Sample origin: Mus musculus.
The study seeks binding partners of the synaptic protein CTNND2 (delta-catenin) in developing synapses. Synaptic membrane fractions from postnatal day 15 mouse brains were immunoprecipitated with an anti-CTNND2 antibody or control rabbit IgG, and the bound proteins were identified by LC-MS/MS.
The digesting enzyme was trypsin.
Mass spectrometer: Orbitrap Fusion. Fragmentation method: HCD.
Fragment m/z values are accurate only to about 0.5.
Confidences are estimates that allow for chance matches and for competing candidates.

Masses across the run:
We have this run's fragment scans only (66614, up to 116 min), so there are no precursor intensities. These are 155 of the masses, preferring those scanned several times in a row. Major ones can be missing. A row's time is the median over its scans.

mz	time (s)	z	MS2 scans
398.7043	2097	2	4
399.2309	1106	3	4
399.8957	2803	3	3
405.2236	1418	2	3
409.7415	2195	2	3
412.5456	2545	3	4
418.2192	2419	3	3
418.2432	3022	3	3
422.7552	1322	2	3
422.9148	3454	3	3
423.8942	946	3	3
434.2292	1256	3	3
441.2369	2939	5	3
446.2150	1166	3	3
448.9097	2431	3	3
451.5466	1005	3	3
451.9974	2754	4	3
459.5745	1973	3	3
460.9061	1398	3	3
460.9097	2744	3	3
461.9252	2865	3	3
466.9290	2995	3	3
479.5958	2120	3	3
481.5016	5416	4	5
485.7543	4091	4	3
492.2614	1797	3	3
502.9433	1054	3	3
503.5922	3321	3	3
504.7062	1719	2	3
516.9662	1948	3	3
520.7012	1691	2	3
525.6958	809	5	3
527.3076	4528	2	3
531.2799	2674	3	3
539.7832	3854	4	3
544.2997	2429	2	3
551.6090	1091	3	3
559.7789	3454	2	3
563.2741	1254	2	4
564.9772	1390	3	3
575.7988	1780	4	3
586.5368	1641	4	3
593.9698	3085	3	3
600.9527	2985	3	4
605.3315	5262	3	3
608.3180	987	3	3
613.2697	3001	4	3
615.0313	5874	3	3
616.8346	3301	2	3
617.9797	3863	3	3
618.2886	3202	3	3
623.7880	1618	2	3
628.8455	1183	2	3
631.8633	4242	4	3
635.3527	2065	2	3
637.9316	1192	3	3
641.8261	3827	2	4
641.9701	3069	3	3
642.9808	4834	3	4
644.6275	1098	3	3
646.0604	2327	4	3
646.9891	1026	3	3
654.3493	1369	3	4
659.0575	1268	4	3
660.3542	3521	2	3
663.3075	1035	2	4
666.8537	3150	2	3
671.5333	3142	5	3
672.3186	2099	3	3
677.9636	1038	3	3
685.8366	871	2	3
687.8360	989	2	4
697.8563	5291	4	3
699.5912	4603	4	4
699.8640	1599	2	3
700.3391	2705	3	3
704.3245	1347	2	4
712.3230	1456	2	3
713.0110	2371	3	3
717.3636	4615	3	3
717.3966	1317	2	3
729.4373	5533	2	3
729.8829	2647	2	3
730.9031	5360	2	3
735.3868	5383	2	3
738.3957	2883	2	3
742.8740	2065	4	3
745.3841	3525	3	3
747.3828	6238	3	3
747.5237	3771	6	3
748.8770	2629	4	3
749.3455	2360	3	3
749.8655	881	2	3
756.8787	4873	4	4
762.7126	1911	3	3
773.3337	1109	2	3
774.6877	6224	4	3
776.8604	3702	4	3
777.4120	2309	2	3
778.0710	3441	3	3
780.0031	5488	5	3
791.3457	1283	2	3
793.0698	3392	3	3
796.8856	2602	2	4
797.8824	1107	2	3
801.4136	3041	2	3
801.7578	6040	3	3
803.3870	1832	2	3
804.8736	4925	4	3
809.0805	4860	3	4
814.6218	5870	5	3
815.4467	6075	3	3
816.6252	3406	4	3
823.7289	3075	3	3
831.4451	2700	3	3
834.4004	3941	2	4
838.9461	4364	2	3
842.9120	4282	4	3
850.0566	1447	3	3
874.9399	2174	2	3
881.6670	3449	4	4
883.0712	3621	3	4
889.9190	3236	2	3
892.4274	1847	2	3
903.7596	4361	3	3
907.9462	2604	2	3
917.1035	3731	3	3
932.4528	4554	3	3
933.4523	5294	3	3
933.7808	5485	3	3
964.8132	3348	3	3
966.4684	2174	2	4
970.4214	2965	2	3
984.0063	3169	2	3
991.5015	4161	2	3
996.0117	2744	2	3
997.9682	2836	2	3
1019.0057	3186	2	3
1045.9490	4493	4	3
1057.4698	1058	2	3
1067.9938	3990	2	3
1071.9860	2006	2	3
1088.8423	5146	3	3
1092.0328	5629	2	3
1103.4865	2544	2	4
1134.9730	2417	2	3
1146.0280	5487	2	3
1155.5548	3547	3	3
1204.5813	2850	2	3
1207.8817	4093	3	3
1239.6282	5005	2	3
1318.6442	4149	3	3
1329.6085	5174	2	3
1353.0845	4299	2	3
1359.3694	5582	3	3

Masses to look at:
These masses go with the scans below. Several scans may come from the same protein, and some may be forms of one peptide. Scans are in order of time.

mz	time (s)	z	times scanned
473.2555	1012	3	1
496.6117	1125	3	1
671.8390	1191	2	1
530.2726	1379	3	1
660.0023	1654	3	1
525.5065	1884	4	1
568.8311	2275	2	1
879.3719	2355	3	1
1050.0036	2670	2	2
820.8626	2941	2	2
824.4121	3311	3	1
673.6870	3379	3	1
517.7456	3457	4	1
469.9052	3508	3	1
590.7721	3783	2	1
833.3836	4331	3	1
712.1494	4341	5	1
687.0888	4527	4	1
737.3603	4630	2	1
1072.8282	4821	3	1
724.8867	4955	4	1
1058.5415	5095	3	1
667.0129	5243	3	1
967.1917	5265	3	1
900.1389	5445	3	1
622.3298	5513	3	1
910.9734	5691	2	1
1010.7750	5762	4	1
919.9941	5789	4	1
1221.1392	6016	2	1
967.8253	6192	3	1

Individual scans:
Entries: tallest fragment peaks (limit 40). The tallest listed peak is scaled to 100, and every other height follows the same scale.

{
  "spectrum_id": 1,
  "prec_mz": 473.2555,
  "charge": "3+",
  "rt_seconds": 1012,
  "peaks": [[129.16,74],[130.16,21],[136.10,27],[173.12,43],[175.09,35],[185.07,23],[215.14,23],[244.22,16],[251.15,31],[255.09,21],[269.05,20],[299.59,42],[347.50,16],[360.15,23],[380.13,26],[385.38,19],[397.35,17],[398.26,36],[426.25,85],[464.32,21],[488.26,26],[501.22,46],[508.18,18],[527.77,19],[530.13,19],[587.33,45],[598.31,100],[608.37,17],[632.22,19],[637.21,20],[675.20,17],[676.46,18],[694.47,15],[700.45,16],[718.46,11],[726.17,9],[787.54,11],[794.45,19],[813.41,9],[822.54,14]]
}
What it could be:
* HSATFSSIVKGQR	secure
Labelled peaks: 587.33 (y(5)), 175.09 (y(1)), 488.26 (y(4)), 360.15 (y(3)), 530.13 (b(10) 2+), 385.38 (y(7)-H2O 2+), 397.35 (b(4)), 700.45 (y(6)), 718.46 (b(7)), 787.54 (y(7)), 813.41 (b(8)-H2O)

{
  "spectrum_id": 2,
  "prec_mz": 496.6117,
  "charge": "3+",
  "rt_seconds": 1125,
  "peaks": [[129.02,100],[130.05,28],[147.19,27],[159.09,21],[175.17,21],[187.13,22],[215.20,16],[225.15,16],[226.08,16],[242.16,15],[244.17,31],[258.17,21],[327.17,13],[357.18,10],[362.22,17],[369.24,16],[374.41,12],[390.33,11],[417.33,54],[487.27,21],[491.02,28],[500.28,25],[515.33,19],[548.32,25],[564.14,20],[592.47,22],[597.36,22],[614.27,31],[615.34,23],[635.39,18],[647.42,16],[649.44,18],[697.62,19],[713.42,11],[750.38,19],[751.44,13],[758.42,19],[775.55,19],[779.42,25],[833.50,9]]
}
What it could be:
* KEEQVVQVWSKK	secure
Labelled peaks: 614.27 (b(5)), 147.19 (y(1)), 548.32 (y(4)), 597.36 (b(5)-NH3), 487.27 (y(8) 2+ or a(4)), 159.09 (imm W), 258.17 (b(2)), 564.14 (b(9) 2+), 775.55 (y(6)), 758.42 (y(6)-NH3), 515.33 (b(4)), 362.22 (y(3)), 647.42 (y(5)), 369.24 (b(3)-H2O), 713.42 (b(6)), 357.18 (b(6) 2+)

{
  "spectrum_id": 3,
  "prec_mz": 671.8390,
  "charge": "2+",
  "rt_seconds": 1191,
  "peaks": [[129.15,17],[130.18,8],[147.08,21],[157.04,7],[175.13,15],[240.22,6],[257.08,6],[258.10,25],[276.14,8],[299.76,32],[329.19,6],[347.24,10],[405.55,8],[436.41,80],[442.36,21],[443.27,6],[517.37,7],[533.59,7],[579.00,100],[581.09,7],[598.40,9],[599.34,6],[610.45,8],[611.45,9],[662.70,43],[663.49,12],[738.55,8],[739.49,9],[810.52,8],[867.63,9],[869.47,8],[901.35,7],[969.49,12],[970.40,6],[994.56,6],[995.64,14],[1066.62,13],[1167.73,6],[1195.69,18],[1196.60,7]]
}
What it could be:
* ADAVDTGDRPGLR	probable
* QEAGAQQPTREK	outside chance
Another sequence also explains some of the peaks.
Labelled peaks, taking the likeliest candidate: 579.00 (y(11) 2+), 436.41 (y(8) 2+), 662.70 (precursor-H2O 2+), 258.10 (b(3)), 442.36 (y(4)), 175.13 (y(1)), 969.49 (y(9)-NH3), 598.40 (y(5)), 901.35 (b(9)), 157.04 (y(1)-H2O), 329.19 (a(4)), 240.22 (b(3)-H2O), 443.27 (y(4) 13C)

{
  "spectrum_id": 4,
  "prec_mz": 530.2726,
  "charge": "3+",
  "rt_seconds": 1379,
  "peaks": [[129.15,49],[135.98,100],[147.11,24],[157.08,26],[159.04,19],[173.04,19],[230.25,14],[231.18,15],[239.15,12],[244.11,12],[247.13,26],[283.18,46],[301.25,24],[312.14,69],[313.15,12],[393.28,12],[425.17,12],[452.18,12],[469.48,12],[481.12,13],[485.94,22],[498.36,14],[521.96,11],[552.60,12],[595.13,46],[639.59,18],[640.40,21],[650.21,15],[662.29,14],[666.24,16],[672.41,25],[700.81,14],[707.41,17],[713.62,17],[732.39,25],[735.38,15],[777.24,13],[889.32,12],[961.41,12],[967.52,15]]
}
What it could be:
* YFGFITKHPADHR	secure
Labelled peaks: 135.98 (imm Y), 312.14 (y(2)), 595.13 (y(5)), 283.18 (a(2)), 157.08 (y(1)-H2O or y(2) 2+), 732.39 (y(6)), 639.59 (b(11) 2+), 713.62 (y(12) 2+), 498.36 (y(4)), 481.12 (y(8) 2+ or y(4)-NH3), 961.41 (y(8))

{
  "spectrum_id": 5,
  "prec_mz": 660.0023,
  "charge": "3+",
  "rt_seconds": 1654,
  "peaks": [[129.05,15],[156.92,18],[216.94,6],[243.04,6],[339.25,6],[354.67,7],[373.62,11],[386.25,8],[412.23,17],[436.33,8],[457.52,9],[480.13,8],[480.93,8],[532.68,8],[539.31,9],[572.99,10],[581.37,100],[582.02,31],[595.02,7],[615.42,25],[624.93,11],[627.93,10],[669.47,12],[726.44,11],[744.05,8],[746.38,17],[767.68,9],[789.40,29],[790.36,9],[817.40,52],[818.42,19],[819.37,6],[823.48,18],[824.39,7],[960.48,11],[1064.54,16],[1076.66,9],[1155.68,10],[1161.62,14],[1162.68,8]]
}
What it could be:
* RSAATQMAPPSGPPATAPGGR	probable
Labelled peaks: 581.37 (y(13) 2+), 817.40 (b(8)), 789.40 (a(8)), 615.42 (b(6)), 818.42 (b(8) 13C), 823.48 (y(9)), 746.38 (b(7) or y(16) 2+), 412.23 (y(9) 2+), 1064.54 (y(12)), 1161.62 (y(13)), 726.44 (y(8)), 373.62 (b(7) 2+), 1155.68 (b(12)), 1162.68 (y(13) 13C), 532.68 (y(12) 2+), 824.39 (y(9) 13C)

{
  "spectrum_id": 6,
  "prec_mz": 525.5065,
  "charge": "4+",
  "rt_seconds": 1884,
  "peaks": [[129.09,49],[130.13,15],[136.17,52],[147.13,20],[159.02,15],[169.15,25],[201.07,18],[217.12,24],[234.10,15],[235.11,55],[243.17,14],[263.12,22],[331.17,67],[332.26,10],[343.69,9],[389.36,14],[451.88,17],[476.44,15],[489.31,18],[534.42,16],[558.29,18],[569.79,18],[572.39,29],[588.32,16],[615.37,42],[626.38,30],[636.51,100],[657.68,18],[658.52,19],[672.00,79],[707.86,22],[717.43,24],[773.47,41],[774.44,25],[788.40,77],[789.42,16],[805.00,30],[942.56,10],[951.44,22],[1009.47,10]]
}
What it could be:
* FGHEGRTWGDAGAAAGGGIPSK	secure
Labelled peaks: 636.51 (b(12) 2+), 672.00 (b(13) 2+), 331.17 (y(3)), 129.09 (y(1)-H2O), 615.37 (y(7)), 572.39 (b(10) 2+), 217.12 (y(2)-NH3), 147.13 (y(1)), 657.68 (y(15) 2+), 558.29 (y(6)), 234.10 (y(2)), 159.02 (imm W)

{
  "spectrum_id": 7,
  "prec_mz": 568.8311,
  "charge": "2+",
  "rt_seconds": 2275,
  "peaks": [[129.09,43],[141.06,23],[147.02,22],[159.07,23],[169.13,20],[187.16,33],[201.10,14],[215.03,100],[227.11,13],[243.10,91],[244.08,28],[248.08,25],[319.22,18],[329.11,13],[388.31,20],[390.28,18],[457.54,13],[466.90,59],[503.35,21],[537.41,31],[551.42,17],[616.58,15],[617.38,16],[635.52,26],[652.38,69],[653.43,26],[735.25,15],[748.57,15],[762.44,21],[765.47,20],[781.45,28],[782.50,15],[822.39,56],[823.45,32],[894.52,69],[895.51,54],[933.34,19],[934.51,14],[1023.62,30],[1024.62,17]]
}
What it could be:
* IELETYKLK	secure
Labelled peaks: 215.03 (a(2)), 243.10 (b(2)), 894.52 (y(7)), 652.38 (y(5)), 129.09 (y(1)-H2O), 1023.62 (y(8)), 781.45 (y(6)), 653.43 (y(5) 13C), 147.02 (y(1)), 503.35 (y(8)-H2O 2+), 388.31 (y(3)), 1024.62 (y(8) 13C), 551.42 (y(4)), 782.50 (y(6) 13C)

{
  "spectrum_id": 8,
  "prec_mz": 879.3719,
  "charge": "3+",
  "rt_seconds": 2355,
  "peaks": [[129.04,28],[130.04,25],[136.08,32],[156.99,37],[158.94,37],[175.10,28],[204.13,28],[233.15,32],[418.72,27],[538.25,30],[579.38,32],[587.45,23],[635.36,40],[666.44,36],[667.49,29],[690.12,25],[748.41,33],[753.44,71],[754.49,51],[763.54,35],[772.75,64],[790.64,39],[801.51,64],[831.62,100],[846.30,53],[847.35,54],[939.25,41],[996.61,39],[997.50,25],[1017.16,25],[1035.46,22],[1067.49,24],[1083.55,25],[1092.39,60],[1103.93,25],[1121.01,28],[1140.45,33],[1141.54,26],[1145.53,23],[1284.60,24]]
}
What it could be:
* HGSGSGQSSSYGPYGSGSGWSSSRGPY	probable
Labelled peaks: 753.44 (y(7)), 801.51 (y(16) 2+), 772.75 (y(15) 2+), 1092.39 (b(12)), 939.25 (y(8)), 996.61 (y(9)), 158.94 (imm W), 666.44 (y(6)), 1140.45 (y(11)), 136.08 (imm Y), 579.38 (y(5)), 1141.54 (y(11) 13C), 997.50 (y(9) 13C), 1083.55 (y(10)), 1284.60 (y(13)), 1035.46 (b(11))

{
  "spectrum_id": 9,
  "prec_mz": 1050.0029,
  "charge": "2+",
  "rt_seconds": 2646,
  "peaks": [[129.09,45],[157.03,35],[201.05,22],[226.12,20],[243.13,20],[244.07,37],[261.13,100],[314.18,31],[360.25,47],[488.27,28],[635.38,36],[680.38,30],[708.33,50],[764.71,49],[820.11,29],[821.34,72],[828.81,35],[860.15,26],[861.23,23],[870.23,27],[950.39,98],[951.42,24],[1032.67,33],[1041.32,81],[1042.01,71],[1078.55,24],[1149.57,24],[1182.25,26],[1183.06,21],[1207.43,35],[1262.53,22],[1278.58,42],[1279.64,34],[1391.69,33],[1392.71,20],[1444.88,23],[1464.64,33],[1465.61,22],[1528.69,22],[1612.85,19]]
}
What it could be:
* AELEQHLEQEQEFQVNK	secure
Labelled peaks: 261.13 (y(2)), 950.39 (b(8)), 1041.32 (precursor-H2O 2+), 821.34 (b(7)), 708.33 (b(6)), 764.71 (y(12) 2+), 360.25 (y(3)), 129.09 (y(1)-H2O), 1278.58 (y(10)), 635.38 (y(5)), 828.81 (y(13) 2+), 1207.43 (b(10)), 1279.64 (y(10) 13C), 1464.64 (b(12)), 1391.69 (y(11)), 314.18 (b(3)), 820.11 (y(13)-H2O 2+), 488.27 (y(4)), 951.42 (b(8) 13C), 1078.55 (b(9)), 1149.57 (y(9)), 201.05 (b(2)), 1528.69 (y(12)), 1465.61 (b(12) 13C), 1392.71 (y(11) 13C), 243.13 (y(2)-H2O)

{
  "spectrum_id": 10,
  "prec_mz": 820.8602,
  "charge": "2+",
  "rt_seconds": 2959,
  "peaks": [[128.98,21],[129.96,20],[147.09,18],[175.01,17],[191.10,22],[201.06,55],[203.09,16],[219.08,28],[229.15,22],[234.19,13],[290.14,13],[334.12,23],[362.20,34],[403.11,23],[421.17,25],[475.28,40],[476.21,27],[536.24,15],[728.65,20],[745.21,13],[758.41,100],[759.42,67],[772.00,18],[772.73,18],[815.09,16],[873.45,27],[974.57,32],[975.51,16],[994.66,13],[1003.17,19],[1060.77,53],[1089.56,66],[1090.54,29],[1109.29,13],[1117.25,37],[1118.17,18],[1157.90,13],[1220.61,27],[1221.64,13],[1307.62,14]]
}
What it could be:
* MSDSMDTDPSVLGASK	secure
Labelled peaks: 758.41 (y(8)), 1089.56 (y(11)), 201.06 (b(2)-H2O), 475.28 (y(5)), 362.20 (y(4)), 974.57 (y(10)), 1090.54 (y(11) 13C), 219.08 (b(2)), 1220.61 (y(12)), 873.45 (y(9)), 421.17 (b(4)), 403.11 (b(4)-H2O), 334.12 (b(3)), 191.10 (a(2)), 147.09 (y(1)), 975.51 (y(10) 13C), 536.24 (y(11)-H2O 2+), 1307.62 (y(13)), 1221.64 (y(12) 13C), 234.19 (y(2))

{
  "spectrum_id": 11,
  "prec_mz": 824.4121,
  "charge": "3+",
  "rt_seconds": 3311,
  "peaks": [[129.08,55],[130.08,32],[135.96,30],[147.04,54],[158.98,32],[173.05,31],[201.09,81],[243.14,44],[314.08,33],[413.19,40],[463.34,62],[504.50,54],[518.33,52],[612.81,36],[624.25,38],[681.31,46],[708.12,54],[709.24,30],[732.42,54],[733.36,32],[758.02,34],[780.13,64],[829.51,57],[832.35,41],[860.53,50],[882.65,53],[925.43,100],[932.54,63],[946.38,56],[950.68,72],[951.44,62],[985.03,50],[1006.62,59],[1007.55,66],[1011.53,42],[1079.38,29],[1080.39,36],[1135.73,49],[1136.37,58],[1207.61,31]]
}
Against scan 9, this peptide measures about 372.22 Da heavier. The peaks in common include that scan's b(2), b(3) and b(10). Shifted by that mass: scan 9's y(3) to 732.42 (y(6) here), y(4) to 860.53 (y(7) here), y(5) to 1007.55 (y(8) here).
What it could be:
* AELEQHLEQEQEFQVNKLMK	secure
Labelled peaks: 201.09 (b(2)), 1007.55 (y(8)), 1136.37 (y(18) 2+), 129.08 (y(1)-H2O), 147.04 (y(1)), 504.50 (y(8) 2+), 732.42 (y(6)), 882.65 (y(14) 2+), 860.53 (y(7)), 758.02 (y(18) 3+), 314.08 (b(3)), 733.36 (y(6) 13C), 1207.61 (b(10)), 173.05 (a(2)), 1079.38 (y(17) 2+)

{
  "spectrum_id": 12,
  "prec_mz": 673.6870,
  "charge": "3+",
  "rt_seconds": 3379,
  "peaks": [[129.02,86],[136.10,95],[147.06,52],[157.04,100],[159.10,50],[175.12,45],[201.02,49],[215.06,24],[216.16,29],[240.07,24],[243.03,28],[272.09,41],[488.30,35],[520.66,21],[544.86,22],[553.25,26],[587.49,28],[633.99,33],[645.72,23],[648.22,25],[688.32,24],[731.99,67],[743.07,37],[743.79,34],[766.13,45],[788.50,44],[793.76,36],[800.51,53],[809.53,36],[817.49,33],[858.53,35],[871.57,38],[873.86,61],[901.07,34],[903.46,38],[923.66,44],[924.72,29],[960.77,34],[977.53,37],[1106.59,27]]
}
What it could be:
* VTQNLPMKEGCTEVSLLR via the M+1 peak	secure
Labelled peaks: 157.04 (y(1)-H2O), 731.99 (y(13) 2+), 201.02 (b(2)), 175.12 (y(1)), 766.13 (b(14) 2+), 788.50 (y(14) 2+), 977.53 (y(9)), 809.53 (b(15) 2+), 488.30 (y(4)), 817.49 (y(7)), 587.49 (y(5)), 1106.59 (y(10)), 544.86 (y(10)-H2O 2+)

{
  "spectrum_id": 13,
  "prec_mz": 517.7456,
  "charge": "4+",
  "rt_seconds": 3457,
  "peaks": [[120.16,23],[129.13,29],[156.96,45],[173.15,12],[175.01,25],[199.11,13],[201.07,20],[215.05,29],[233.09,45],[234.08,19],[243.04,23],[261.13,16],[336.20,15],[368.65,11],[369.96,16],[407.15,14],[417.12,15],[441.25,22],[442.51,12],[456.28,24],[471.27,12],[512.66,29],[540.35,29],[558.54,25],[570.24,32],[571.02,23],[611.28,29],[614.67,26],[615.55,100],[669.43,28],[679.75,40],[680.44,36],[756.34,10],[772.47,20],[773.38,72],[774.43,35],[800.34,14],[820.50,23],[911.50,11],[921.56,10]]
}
What it could be:
* VVHAFDMEDLGDKAVYCR	secure
Labelled peaks: 570.24 (y(10) 2+), 611.28 (y(5)), 540.35 (y(4)), 669.43 (b(6)), 456.28 (y(8) 2+ or b(8)-H2O 2+), 120.16 (imm F), 441.25 (y(3)), 772.47 (a(7)), 261.13 (y(2)-NH3), 336.20 (b(3)), 800.34 (b(7)), 407.15 (b(4)), 199.11 (b(2)), 911.50 (y(8))

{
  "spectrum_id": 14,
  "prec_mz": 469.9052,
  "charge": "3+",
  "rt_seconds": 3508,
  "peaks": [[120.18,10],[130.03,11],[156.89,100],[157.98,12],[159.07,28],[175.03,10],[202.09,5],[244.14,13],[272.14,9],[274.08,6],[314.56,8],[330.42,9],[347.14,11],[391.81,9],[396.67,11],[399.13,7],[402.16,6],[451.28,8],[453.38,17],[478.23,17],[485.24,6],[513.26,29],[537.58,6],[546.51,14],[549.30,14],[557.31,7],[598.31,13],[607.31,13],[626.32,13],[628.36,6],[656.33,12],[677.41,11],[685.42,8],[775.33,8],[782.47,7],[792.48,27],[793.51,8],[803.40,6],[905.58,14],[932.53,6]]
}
What it could be:
* NSDWIDQFRVK	secure
Labelled peaks: 159.07 (imm W), 792.48 (y(6)), 453.38 (y(7) 2+), 549.30 (y(4)), 905.58 (y(7)), 546.51 (y(8) 2+), 598.31 (b(5)-H2O), 396.67 (y(6) 2+), 130.03 (y(1)-NH3), 677.41 (y(5)), 120.18 (imm F), 793.51 (y(6) 13C), 775.33 (y(6)-NH3), 485.24 (b(4)-H2O), 402.16 (y(3)), 202.09 (b(2))

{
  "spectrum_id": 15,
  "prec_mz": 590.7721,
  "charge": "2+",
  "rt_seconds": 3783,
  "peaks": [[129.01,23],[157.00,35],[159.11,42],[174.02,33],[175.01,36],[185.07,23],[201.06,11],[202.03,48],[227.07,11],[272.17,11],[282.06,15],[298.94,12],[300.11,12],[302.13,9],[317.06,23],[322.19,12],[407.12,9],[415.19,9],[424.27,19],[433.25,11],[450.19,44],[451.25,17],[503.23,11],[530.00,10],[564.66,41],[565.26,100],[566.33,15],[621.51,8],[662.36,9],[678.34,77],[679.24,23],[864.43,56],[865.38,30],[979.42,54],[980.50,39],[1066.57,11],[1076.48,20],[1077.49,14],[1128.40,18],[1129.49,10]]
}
Against scan 14, the neutral mass is about 227.16 Da lighter. The peaks in common include scan 14's b(2). Moved by the same mass: that scan's y(3) to 175.01 (y(1) here), y(4) to 322.19 (y(2) here), y(5) to 450.19 (y(3) here), y(6) to 565.26 (y(4) here), y(7) to 678.34 (y(5) here).
What it could be:
* NSDWIDQFR	secure
Labelled peaks: 565.26 (y(4)), 678.34 (y(5)), 864.43 (y(6)), 979.42 (y(7)), 202.03 (b(2)), 450.19 (y(3)), 159.11 (imm W), 980.50 (y(7) 13C), 175.01 (y(1)), 157.00 (y(1)-H2O), 174.02 (a(2)), 865.38 (y(6) 13C), 679.24 (y(5) 13C), 185.07 (b(2)-NH3), 317.06 (b(3)), 451.25 (y(3) 13C), 566.33 (y(4) 13C), 298.94 (b(3)-H2O), 322.19 (y(2)), 503.23 (b(4)), 1066.57 (y(8))

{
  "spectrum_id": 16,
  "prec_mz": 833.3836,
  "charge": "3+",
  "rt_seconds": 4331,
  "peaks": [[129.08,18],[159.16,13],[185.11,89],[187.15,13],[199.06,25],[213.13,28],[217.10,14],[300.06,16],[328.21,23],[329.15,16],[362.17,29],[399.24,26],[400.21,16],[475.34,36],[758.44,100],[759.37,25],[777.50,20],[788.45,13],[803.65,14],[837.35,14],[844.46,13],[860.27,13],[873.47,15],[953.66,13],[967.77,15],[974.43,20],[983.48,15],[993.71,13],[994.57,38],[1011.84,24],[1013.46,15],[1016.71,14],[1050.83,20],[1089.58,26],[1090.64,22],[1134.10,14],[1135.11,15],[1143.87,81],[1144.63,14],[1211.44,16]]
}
Compared with scan 10, this peptide measures about 857.42 Da heavier. The peaks in common include scan 10's y(4), y(5), y(8), y(9), y(10) and y(11).
What it could be:
* LVDAICDKMSDSMDTDPSVLGASK	probable
Labelled peaks: 758.44 (y(8)), 185.11 (a(2)), 1143.87 (y(22) 2+), 475.34 (y(5)), 362.17 (y(4)), 213.13 (b(2)), 1089.58 (y(11)), 399.24 (b(4)), 759.37 (y(8) 13C), 328.21 (b(3)), 1090.64 (y(11) 13C), 1050.83 (y(20) 2+), 974.43 (y(10)), 129.08 (y(1)-H2O), 873.47 (y(9)), 217.10 (y(2)-NH3)

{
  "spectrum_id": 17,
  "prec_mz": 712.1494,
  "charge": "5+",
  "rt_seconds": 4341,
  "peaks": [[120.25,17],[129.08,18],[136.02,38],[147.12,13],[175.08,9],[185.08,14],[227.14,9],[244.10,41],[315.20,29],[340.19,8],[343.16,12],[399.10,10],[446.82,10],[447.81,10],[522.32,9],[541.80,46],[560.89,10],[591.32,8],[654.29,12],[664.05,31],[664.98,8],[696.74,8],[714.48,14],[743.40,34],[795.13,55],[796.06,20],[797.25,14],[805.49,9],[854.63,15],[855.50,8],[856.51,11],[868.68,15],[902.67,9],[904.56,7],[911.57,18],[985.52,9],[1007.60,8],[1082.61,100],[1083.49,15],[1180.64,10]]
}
What it could be:
* LVKEGEHVIDQGDDGDNFYVIDRGTFDIYVK	probable
Labelled peaks: 795.13 (y(13) 2+), 136.02 (imm Y), 664.05 (y(11) 2+), 911.57 (b(17) 2+), 129.08 (y(1)-H2O), 120.25 (imm F), 868.68 (y(14) 2+), 854.63 (b(16) 2+), 185.08 (a(2)), 147.12 (y(1)), 560.89 (b(10) 2+), 446.82 (b(8) 2+), 902.67 (b(17)-H2O 2+), 522.32 (y(4))

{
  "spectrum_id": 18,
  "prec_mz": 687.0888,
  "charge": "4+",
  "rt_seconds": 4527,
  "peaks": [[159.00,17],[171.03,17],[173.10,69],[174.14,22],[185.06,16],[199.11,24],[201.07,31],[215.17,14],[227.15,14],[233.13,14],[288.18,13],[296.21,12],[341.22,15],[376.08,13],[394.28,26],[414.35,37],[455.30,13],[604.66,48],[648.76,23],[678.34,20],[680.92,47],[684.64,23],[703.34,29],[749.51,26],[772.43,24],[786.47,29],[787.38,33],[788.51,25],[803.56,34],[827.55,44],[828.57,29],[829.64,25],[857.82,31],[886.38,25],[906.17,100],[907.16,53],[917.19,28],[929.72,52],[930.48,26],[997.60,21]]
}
What it could be:
* QDMEQAMTPSEMANALGLPALKDRK	probable
Labelled peaks: 906.17 (y(17) 2+), 604.66 (y(17) 3+), 827.55 (y(7)), 414.35 (y(7) 2+), 857.82 (y(16) 2+), 828.57 (y(7) 13C), 703.34 (b(6)), 749.51 (y(14) 2+), 648.76 (y(12) 2+), 997.60 (y(9)), 227.15 (b(2)-NH3)

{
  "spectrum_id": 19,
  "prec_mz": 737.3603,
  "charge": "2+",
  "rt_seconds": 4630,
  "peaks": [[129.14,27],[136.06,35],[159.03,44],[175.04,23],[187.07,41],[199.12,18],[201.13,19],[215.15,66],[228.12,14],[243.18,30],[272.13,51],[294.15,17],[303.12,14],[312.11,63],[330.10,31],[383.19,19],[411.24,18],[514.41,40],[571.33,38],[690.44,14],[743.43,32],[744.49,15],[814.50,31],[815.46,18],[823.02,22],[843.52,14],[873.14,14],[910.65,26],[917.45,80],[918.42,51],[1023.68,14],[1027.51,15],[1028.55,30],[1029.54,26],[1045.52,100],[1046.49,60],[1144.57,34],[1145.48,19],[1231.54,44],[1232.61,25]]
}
What it could be:
* ELSVQCAGDWLPR	secure
Labelled peaks: 1045.52 (y(9)), 917.45 (y(8)), 215.15 (a(2)), 312.11 (b(3)-H2O), 1046.49 (y(9) 13C), 272.13 (y(2)), 918.42 (y(8) 13C), 159.03 (imm W), 1231.54 (y(11)), 571.33 (y(4)), 1144.57 (y(10)), 743.43 (y(6)), 814.50 (y(7)), 330.10 (b(3)), 243.18 (b(2)), 1232.61 (y(11) 13C), 175.04 (y(1)), 1145.48 (y(10) 13C), 411.24 (b(4)-H2O), 815.46 (y(7) 13C), 744.49 (y(6) 13C), 1027.51 (y(9)-H2O)

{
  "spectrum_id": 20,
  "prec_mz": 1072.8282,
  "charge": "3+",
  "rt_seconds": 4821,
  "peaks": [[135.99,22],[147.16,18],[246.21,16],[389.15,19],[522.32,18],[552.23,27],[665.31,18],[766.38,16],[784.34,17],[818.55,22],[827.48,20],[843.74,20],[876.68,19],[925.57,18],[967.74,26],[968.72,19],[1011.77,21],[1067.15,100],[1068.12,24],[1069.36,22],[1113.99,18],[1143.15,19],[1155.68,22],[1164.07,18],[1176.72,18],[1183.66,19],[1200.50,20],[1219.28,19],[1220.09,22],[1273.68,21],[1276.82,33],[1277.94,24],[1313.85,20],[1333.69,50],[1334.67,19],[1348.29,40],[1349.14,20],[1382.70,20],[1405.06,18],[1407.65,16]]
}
What it could be:
* EGEHVIDQGDDGDNFYVIDRGTFDIYVK	probable
Labelled peaks: 1067.15 (precursor-H2O 3+), 1348.29 (b(24) 2+), 1276.82 (y(22) 2+), 552.23 (b(5)), 135.99 (imm Y), 1011.77 (y(17) 2+), 1382.70 (y(24) 2+), 1219.28 (y(21) 2+), 665.31 (b(6)), 1405.06 (b(25) 2+), 925.57 (y(15) 2+), 147.16 (y(1)), 522.32 (y(4)), 784.34 (y(6)), 766.38 (y(6)-H2O), 1407.65 (y(12)-H2O), 246.21 (y(2))

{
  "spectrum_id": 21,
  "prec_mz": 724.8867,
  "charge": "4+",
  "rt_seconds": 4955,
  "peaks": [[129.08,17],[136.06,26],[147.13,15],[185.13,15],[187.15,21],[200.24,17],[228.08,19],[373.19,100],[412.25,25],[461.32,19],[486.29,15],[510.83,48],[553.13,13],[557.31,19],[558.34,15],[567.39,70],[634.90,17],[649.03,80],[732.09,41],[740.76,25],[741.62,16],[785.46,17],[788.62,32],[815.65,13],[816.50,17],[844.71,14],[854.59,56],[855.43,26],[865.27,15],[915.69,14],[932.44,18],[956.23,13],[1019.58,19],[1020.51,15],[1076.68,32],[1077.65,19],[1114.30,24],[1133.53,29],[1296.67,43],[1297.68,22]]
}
What it could be:
* TLSHRNPDVLYPSLNIGSFDLAIPEK	secure
Labelled peaks: 373.19 (y(3)), 649.03 (b(11) 2+), 567.39 (b(10) 2+), 854.59 (b(15) 2+), 510.83 (b(9) 2+), 1296.67 (b(11)), 732.09 (b(13)-H2O 2+), 1076.68 (y(10)), 788.62 (b(14)-H2O 2+), 1133.53 (b(10)), 136.06 (imm Y), 740.76 (b(13) 2+), 1114.30 (b(20) 2+), 1297.68 (b(11) 13C), 187.15 (a(2) or y(3) 2+), 557.31 (y(5)), 1077.65 (y(10) 13C), 1019.58 (y(9)), 461.32 (b(8) 2+), 932.44 (y(8)), 785.46 (y(7)), 129.08 (y(1)-H2O), 147.13 (y(1)), 486.29 (y(4))

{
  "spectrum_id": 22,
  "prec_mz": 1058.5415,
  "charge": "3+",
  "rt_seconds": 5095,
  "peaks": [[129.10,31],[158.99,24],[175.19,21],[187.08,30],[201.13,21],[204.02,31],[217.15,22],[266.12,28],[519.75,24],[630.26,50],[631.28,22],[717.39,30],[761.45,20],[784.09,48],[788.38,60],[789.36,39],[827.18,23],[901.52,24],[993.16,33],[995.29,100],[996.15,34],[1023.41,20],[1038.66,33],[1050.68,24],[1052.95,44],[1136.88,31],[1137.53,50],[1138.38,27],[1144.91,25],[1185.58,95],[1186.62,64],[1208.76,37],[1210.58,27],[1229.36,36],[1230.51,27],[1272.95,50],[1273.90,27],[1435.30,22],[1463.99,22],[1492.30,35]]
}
What it could be:
* [Acetyl]-AERESGLGGGAASPPAASPFLGLHIASPPNFR	probable
Labelled peaks: 995.29 (y(19) 2+), 1185.58 (b(13)), 1186.62 (b(13) 13C), 788.38 (y(7)), 630.26 (y(5)), 1272.95 (b(27) 2+), 1137.53 (b(24) 2+), 1052.95 (precursor-H2O 3+), 789.36 (y(7) 13C), 1208.76 (y(11)), 1229.36 (b(26) 2+), 1038.66 (y(9) or y(20) 2+), 717.39 (y(6)), 519.75 (y(9) 2+), 901.52 (y(8)), 827.18 (y(15) 2+), 631.28 (y(5) 13C), 175.19 (y(1)), 761.45 (b(17) 2+)

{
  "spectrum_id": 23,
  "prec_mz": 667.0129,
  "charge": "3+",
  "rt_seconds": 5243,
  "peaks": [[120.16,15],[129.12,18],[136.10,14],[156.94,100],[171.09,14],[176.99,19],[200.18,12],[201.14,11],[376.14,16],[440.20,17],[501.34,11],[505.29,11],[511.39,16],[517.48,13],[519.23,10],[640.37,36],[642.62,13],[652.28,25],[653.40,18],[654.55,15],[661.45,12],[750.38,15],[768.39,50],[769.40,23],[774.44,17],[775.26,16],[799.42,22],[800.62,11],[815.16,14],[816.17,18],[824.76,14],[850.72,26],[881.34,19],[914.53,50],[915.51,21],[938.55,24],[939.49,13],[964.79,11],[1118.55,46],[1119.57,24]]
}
What it could be:
* GRLLAEQLGFDFFEASAK	secure
Labelled peaks: 768.39 (b(7)), 914.53 (y(8)), 1118.55 (y(10)), 640.37 (b(6)), 652.28 (y(6)), 938.55 (b(9)), 1119.57 (y(10) 13C), 769.40 (b(7) 13C), 799.42 (y(7)), 915.51 (y(8) 13C), 129.12 (y(1)-H2O), 440.20 (b(4)), 376.14 (y(4)), 511.39 (b(5)), 120.16 (imm F), 750.38 (b(7)-H2O), 939.49 (b(9) 13C), 200.18 (y(2)-H2O), 800.62 (y(7) 13C), 505.29 (y(5))

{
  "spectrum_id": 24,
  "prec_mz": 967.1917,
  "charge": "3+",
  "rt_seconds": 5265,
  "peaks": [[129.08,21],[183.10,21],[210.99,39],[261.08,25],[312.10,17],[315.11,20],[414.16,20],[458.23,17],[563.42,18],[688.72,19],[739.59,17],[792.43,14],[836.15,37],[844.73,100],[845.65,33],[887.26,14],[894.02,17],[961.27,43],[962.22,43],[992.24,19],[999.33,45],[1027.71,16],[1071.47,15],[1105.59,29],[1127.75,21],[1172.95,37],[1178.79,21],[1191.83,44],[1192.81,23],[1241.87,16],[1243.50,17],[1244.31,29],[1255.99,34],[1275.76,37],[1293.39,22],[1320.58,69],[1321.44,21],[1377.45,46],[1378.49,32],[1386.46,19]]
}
What it could be:
* SGGIVISPFRLEELTNRLASLQQENK	probable
Labelled peaks: 1320.58 (b(24) 2+), 1377.45 (b(25) 2+), 1191.83 (b(22) 2+), 961.27 (precursor-H2O 3+), 1255.99 (b(23) 2+), 261.08 (y(2)), 1293.39 (y(22) 2+), 129.08 (y(1)-H2O), 1127.75 (b(21) 2+ or b(11)), 414.16 (b(5)), 315.11 (b(4)), 992.24 (b(18) 2+), 1243.50 (y(21) 2+), 1027.71 (b(19) 2+), 1071.47 (b(20) 2+), 887.26 (y(15) 2+)

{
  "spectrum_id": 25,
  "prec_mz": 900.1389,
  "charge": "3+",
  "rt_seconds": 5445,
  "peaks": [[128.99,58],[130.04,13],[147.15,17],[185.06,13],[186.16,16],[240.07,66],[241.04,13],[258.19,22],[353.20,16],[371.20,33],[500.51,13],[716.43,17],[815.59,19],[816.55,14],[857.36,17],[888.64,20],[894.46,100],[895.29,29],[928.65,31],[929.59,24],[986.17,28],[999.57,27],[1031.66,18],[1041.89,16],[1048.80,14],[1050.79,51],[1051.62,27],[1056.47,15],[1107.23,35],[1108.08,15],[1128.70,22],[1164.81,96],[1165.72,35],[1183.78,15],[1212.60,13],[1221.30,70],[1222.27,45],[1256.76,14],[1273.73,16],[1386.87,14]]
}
What it could be:
* EKIDLENTLEQEQEALVNRLWK	secure
Labelled peaks: 894.46 (precursor-H2O 3+), 1164.81 (y(19) 2+), 1221.30 (y(20) 2+), 240.07 (b(2)-H2O), 1050.79 (y(17) 2+), 1107.23 (y(18) 2+), 371.20 (b(3)), 928.65 (y(7)), 986.17 (y(16) 2+), 999.57 (y(8)), 1128.70 (y(9)), 258.19 (b(2)), 815.59 (y(6)), 716.43 (y(5)), 857.36 (y(21) 3+), 147.15 (y(1)), 353.20 (b(3)-H2O), 186.16 (b(3) 2+), 1183.78 (b(20) 2+), 1056.47 (b(9)), 1256.76 (y(10)), 500.51 (y(8) 2+)

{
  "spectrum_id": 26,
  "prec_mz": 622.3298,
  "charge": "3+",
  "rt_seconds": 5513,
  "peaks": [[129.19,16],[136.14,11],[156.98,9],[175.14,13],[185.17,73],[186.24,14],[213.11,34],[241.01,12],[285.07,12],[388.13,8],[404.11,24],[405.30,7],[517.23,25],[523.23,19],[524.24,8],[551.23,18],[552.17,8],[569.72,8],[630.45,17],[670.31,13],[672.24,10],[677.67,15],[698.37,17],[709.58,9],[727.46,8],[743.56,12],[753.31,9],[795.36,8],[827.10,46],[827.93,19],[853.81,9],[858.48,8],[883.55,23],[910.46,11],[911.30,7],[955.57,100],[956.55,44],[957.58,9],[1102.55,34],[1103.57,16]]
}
What it could be:
* VLFYCHFPDLLLTQR	secure
Labelled peaks: 955.57 (y(8)), 185.17 (a(2)), 827.10 (y(13) 2+), 956.55 (y(8) 13C), 1102.55 (y(9)), 213.11 (b(2)), 517.23 (y(4)), 404.11 (y(3)), 883.55 (y(14) 2+), 523.23 (b(4)), 630.45 (y(5)), 1103.57 (y(9) 13C), 175.14 (y(1)), 285.07 (y(2)-H2O), 743.56 (y(6)), 136.14 (imm Y), 910.46 (b(7)), 672.24 (y(11) 2+), 156.98 (y(1)-H2O), 753.31 (y(12) 2+), 524.24 (b(4) 13C), 858.48 (y(7)), 405.30 (y(3) 13C), 911.30 (b(7) 13C)

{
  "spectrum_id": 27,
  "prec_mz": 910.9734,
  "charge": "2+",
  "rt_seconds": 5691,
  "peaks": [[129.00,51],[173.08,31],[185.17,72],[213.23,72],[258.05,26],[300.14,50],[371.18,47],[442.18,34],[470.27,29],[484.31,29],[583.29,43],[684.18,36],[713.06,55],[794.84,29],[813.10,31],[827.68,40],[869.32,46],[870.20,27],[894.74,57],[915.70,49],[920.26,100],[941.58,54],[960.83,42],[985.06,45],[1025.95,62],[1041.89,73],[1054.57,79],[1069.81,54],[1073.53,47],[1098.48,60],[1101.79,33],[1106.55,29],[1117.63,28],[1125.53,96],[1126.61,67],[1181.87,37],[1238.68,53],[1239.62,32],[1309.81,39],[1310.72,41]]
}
What it could be:
* LVLDAALALQEYGCDVK	secure
Labelled peaks: 1125.53 (y(10)), 1054.57 (y(9)), 185.17 (a(2)), 213.23 (b(2)), 1126.61 (y(10) 13C), 941.58 (y(8)), 1238.68 (y(11)), 583.29 (b(6)), 1309.81 (y(12)), 1239.62 (y(11) 13C), 484.31 (a(5))

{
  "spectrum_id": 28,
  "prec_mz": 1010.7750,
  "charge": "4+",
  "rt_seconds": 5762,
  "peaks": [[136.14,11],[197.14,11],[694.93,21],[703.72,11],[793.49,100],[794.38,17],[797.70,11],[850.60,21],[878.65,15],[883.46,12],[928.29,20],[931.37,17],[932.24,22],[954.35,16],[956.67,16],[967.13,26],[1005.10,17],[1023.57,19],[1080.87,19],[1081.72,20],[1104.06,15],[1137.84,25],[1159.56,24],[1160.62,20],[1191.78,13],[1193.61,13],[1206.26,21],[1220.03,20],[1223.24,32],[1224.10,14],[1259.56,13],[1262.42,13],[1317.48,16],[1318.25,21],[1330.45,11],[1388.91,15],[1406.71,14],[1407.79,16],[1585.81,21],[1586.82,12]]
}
What it could be:
* LSSGPSGRPAPLAAGSPVYLDLAYLPGGGAGHLDQNFFLR via the M+1 peak	probable
Labelled peaks: 793.49 (y(15) 2+), 967.13 (y(18) 2+), 1137.84 (y(21) 2+), 1585.81 (y(15)), 1080.87 (b(23)-H2O 2+ or y(20) 2+), 1023.57 (y(19) 2+), 1317.48 (y(24) 2+ or y(11)), 1407.79 (b(16) 13C), 878.65 (y(24) 3+), 1406.71 (b(16)), 1191.78 (b(13)), 883.46 (b(19) 2+), 1586.82 (y(15) 13C), 136.14 (imm Y)

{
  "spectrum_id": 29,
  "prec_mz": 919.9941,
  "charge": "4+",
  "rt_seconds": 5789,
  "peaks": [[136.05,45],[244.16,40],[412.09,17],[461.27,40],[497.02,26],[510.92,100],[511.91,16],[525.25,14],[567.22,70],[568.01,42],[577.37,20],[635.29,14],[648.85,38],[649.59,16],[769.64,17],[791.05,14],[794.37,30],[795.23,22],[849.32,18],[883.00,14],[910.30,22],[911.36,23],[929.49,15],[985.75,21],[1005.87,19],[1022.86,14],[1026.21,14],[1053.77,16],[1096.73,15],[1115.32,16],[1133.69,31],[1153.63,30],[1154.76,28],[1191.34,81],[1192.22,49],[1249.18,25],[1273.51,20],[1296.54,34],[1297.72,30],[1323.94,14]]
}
Relative to scan 21, this peptide measures about 780.43 Da heavier. Recurring here: that scan's b(8) 2+, b(9) 2+, b(10), b(10) 2+, b(11) and b(11) 2+. Shifted by that mass: that scan's y(3) to 1153.63 (y(10) here).
What it could be:
* TLSHRNPDVLYPSLNIGSFDLAIPEKIDDLVPK	probable
Labelled peaks: 510.92 (b(9) 2+), 1191.34 (y(22) 2+), 567.22 (b(10) 2+), 136.05 (imm Y), 244.16 (y(2)), 461.27 (b(8) 2+), 648.85 (b(11) 2+), 1296.54 (b(11)), 1133.69 (b(10)), 1153.63 (y(10)), 1297.72 (b(11) 13C), 1154.76 (y(10) 13C), 911.36 (b(16) 2+), 985.75 (y(18) 2+), 577.37 (b(5)-H2O or y(10) 2+), 929.49 (y(17) 2+)

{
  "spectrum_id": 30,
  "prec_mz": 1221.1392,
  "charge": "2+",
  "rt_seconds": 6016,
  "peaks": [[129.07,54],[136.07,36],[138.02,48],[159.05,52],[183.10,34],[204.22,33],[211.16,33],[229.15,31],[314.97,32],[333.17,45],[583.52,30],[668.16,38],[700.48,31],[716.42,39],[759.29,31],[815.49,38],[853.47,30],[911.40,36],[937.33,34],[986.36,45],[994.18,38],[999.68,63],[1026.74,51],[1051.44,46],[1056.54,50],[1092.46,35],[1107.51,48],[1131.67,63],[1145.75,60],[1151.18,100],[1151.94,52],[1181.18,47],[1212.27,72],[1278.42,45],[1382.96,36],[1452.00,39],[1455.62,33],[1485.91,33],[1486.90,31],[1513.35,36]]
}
Compared with scan 25, this peptide measures about 257.13 Da lighter. The peaks in common include that scan's y(5), y(6), y(8) and y(16) 2+.
What it could be:
* IDLENTLEQEQEALVNRLWK	probable
Labelled peaks: 1212.27 (precursor-H2O 2+), 999.68 (y(8)), 129.07 (y(1)-H2O), 159.05 (imm W), 1056.54 (b(9)), 333.17 (y(2)), 986.36 (y(16) 2+), 716.42 (y(5)), 815.49 (y(6)), 911.40 (b(8)-NH3), 211.16 (b(2)-H2O), 229.15 (b(2))

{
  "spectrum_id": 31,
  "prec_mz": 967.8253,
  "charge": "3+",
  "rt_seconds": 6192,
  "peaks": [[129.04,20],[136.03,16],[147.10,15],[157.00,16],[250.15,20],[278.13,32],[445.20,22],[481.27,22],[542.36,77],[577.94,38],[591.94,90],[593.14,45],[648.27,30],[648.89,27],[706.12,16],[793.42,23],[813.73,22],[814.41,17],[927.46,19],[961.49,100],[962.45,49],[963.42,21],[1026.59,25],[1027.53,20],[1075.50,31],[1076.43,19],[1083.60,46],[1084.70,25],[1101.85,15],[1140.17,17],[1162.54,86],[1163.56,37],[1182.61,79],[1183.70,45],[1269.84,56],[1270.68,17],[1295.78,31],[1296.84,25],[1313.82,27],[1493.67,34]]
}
What it could be:
* LGRPSLSSEVGVIICDISNPASLDEMAK	secure
Labelled peaks: 961.49 (y(9)), 591.94 (b(12) 2+), 1162.54 (y(11)), 1182.61 (b(12)), 542.36 (b(11) 2+), 962.45 (y(9) 13C), 1083.60 (b(11)), 1183.70 (b(12) 13C), 1163.56 (y(11) 13C), 1493.67 (y(14)), 1075.50 (y(10)), 1295.78 (b(13)), 648.27 (b(13) 2+), 1084.70 (b(11) 13C), 1026.59 (b(10)), 1296.84 (b(13) 13C), 793.42 (y(7)), 813.73 (b(16) 2+), 481.27 (y(9) 2+), 129.04 (y(1)-H2O), 1027.53 (b(10) 13C), 927.46 (b(9)), 1076.43 (y(10) 13C), 147.10 (y(1))

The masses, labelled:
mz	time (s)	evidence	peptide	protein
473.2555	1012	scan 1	HSATFSSIVKGQR	Map1s
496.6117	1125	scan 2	KEEQVVQVWSKK	Prrc2c
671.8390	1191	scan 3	ADAVDTGDRPGLR	Pde4a
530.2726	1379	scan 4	YFGFITKHPADHR	Mapk8ip1
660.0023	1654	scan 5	RSAATQMAPPSGPPATAPGGR	Mapk8ip1
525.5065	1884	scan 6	FGHEGRTWGDAGAAAGGGIPSK	Prkar2b
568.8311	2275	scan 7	IELETYKLK	Ccdc6
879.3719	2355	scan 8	HGSGSGQSSSYGPYGSGSGWSSSRGPY	HRNR of Homo sapiens, a contaminant
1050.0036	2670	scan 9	AELEQHLEQEQEFQVNK	Ccdc6
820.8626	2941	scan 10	MSDSMDTDPSVLGASK	Rab3b
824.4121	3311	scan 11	AELEQHLEQEQEFQVNKLMK	Ccdc6
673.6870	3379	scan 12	VTQNLPMKEGCTEVSLLR via the M+1 peak	Hnrnpul2
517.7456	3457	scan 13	VVHAFDMEDLGDKAVYCR	Cisd1
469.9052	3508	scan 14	NSDWIDQFRVK	Mapk8ip1
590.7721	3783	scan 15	NSDWIDQFR	Mapk8ip1
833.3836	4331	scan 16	LVDAICDKMSDSMDTDPSVLGASK	Rab3b
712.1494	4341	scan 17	LVKEGEHVIDQGDDGDNFYVIDRGTFDIYVK	Prkar2b
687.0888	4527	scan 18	QDMEQAMTPSEMANALGLPALKDRK	Arl1
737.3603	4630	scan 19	ELSVQCAGDWLPR	Alg2
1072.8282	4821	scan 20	EGEHVIDQGDDGDNFYVIDRGTFDIYVK	Prkar2b
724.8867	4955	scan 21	TLSHRNPDVLYPSLNIGSFDLAIPEK	Alg2
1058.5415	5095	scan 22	[Acetyl]-AERESGLGGGAASPPAASPFLGLHIASPPNFR	Mapk8ip1
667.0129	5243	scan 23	GRLLAEQLGFDFFEASAK	Rab3b
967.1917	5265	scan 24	SGGIVISPFRLEELTNRLASLQQENK	Ccdc6
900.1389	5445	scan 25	EKIDLENTLEQEQEALVNRLWK	Ccdc6
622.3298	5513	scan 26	VLFYCHFPDLLLTQR	Alg2
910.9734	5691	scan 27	LVLDAALALQEYGCDVK	Alg2
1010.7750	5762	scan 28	LSSGPSGRPAPLAAGSPVYLDLAYLPGGGAGHLDQNFFLR via the M+1 peak	Map1s
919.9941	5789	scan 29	TLSHRNPDVLYPSLNIGSFDLAIPEKIDDLVPK	Alg2
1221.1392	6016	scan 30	IDLENTLEQEQEALVNRLWK	Ccdc6
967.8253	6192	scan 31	LGRPSLSSEVGVIICDISNPASLDEMAK	Sccpdh

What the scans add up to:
- Scans 1 and 28: 2 peptides of Microtubule-associated protein 1S (Map1s, Q8C052). These scans cover residues 67-79 and 845-884 of its 973 residues.
- Scans 4, 5, 14, 15 and 22: 5 peptides of C-Jun-amino-terminal kinase-interacting protein 1 (Mapk8ip1, Q9WVI9). These scans cover residues 2-33, 235-255, 556-566 and 652-664 of its 707 residues.
- Scans 6, 17 and 20: 3 peptides of cAMP-dependent protein kinase type II-beta regulatory subunit (Prkar2b, P31324). These scans cover residues 51-72 and 172-202 of its 416 residues.
- Scans 7, 9, 11, 24, 25 and 30: 6 peptides of Coiled-coil domain-containing protein 6 (Ccdc6, D3YZP9). These scans cover residues 39-64, 68-76, 150-169 and 191-212 of its 469 residues.
- Scans 10, 16 and 23: 3 peptides of Ras-related protein Rab-3B (Rab3b, Q9CZT8). These scans cover residues 150-167 and 179-202 of its 219 residues.
- Scans 19, 21, 26, 27 and 29: 5 peptides of Alpha-1,3/1,6-mannosyltransferase ALG2 (Alg2, Q9DBE8). These scans cover residues 32-48, 65-77, 133-147 and 190-222 of its 415 residues.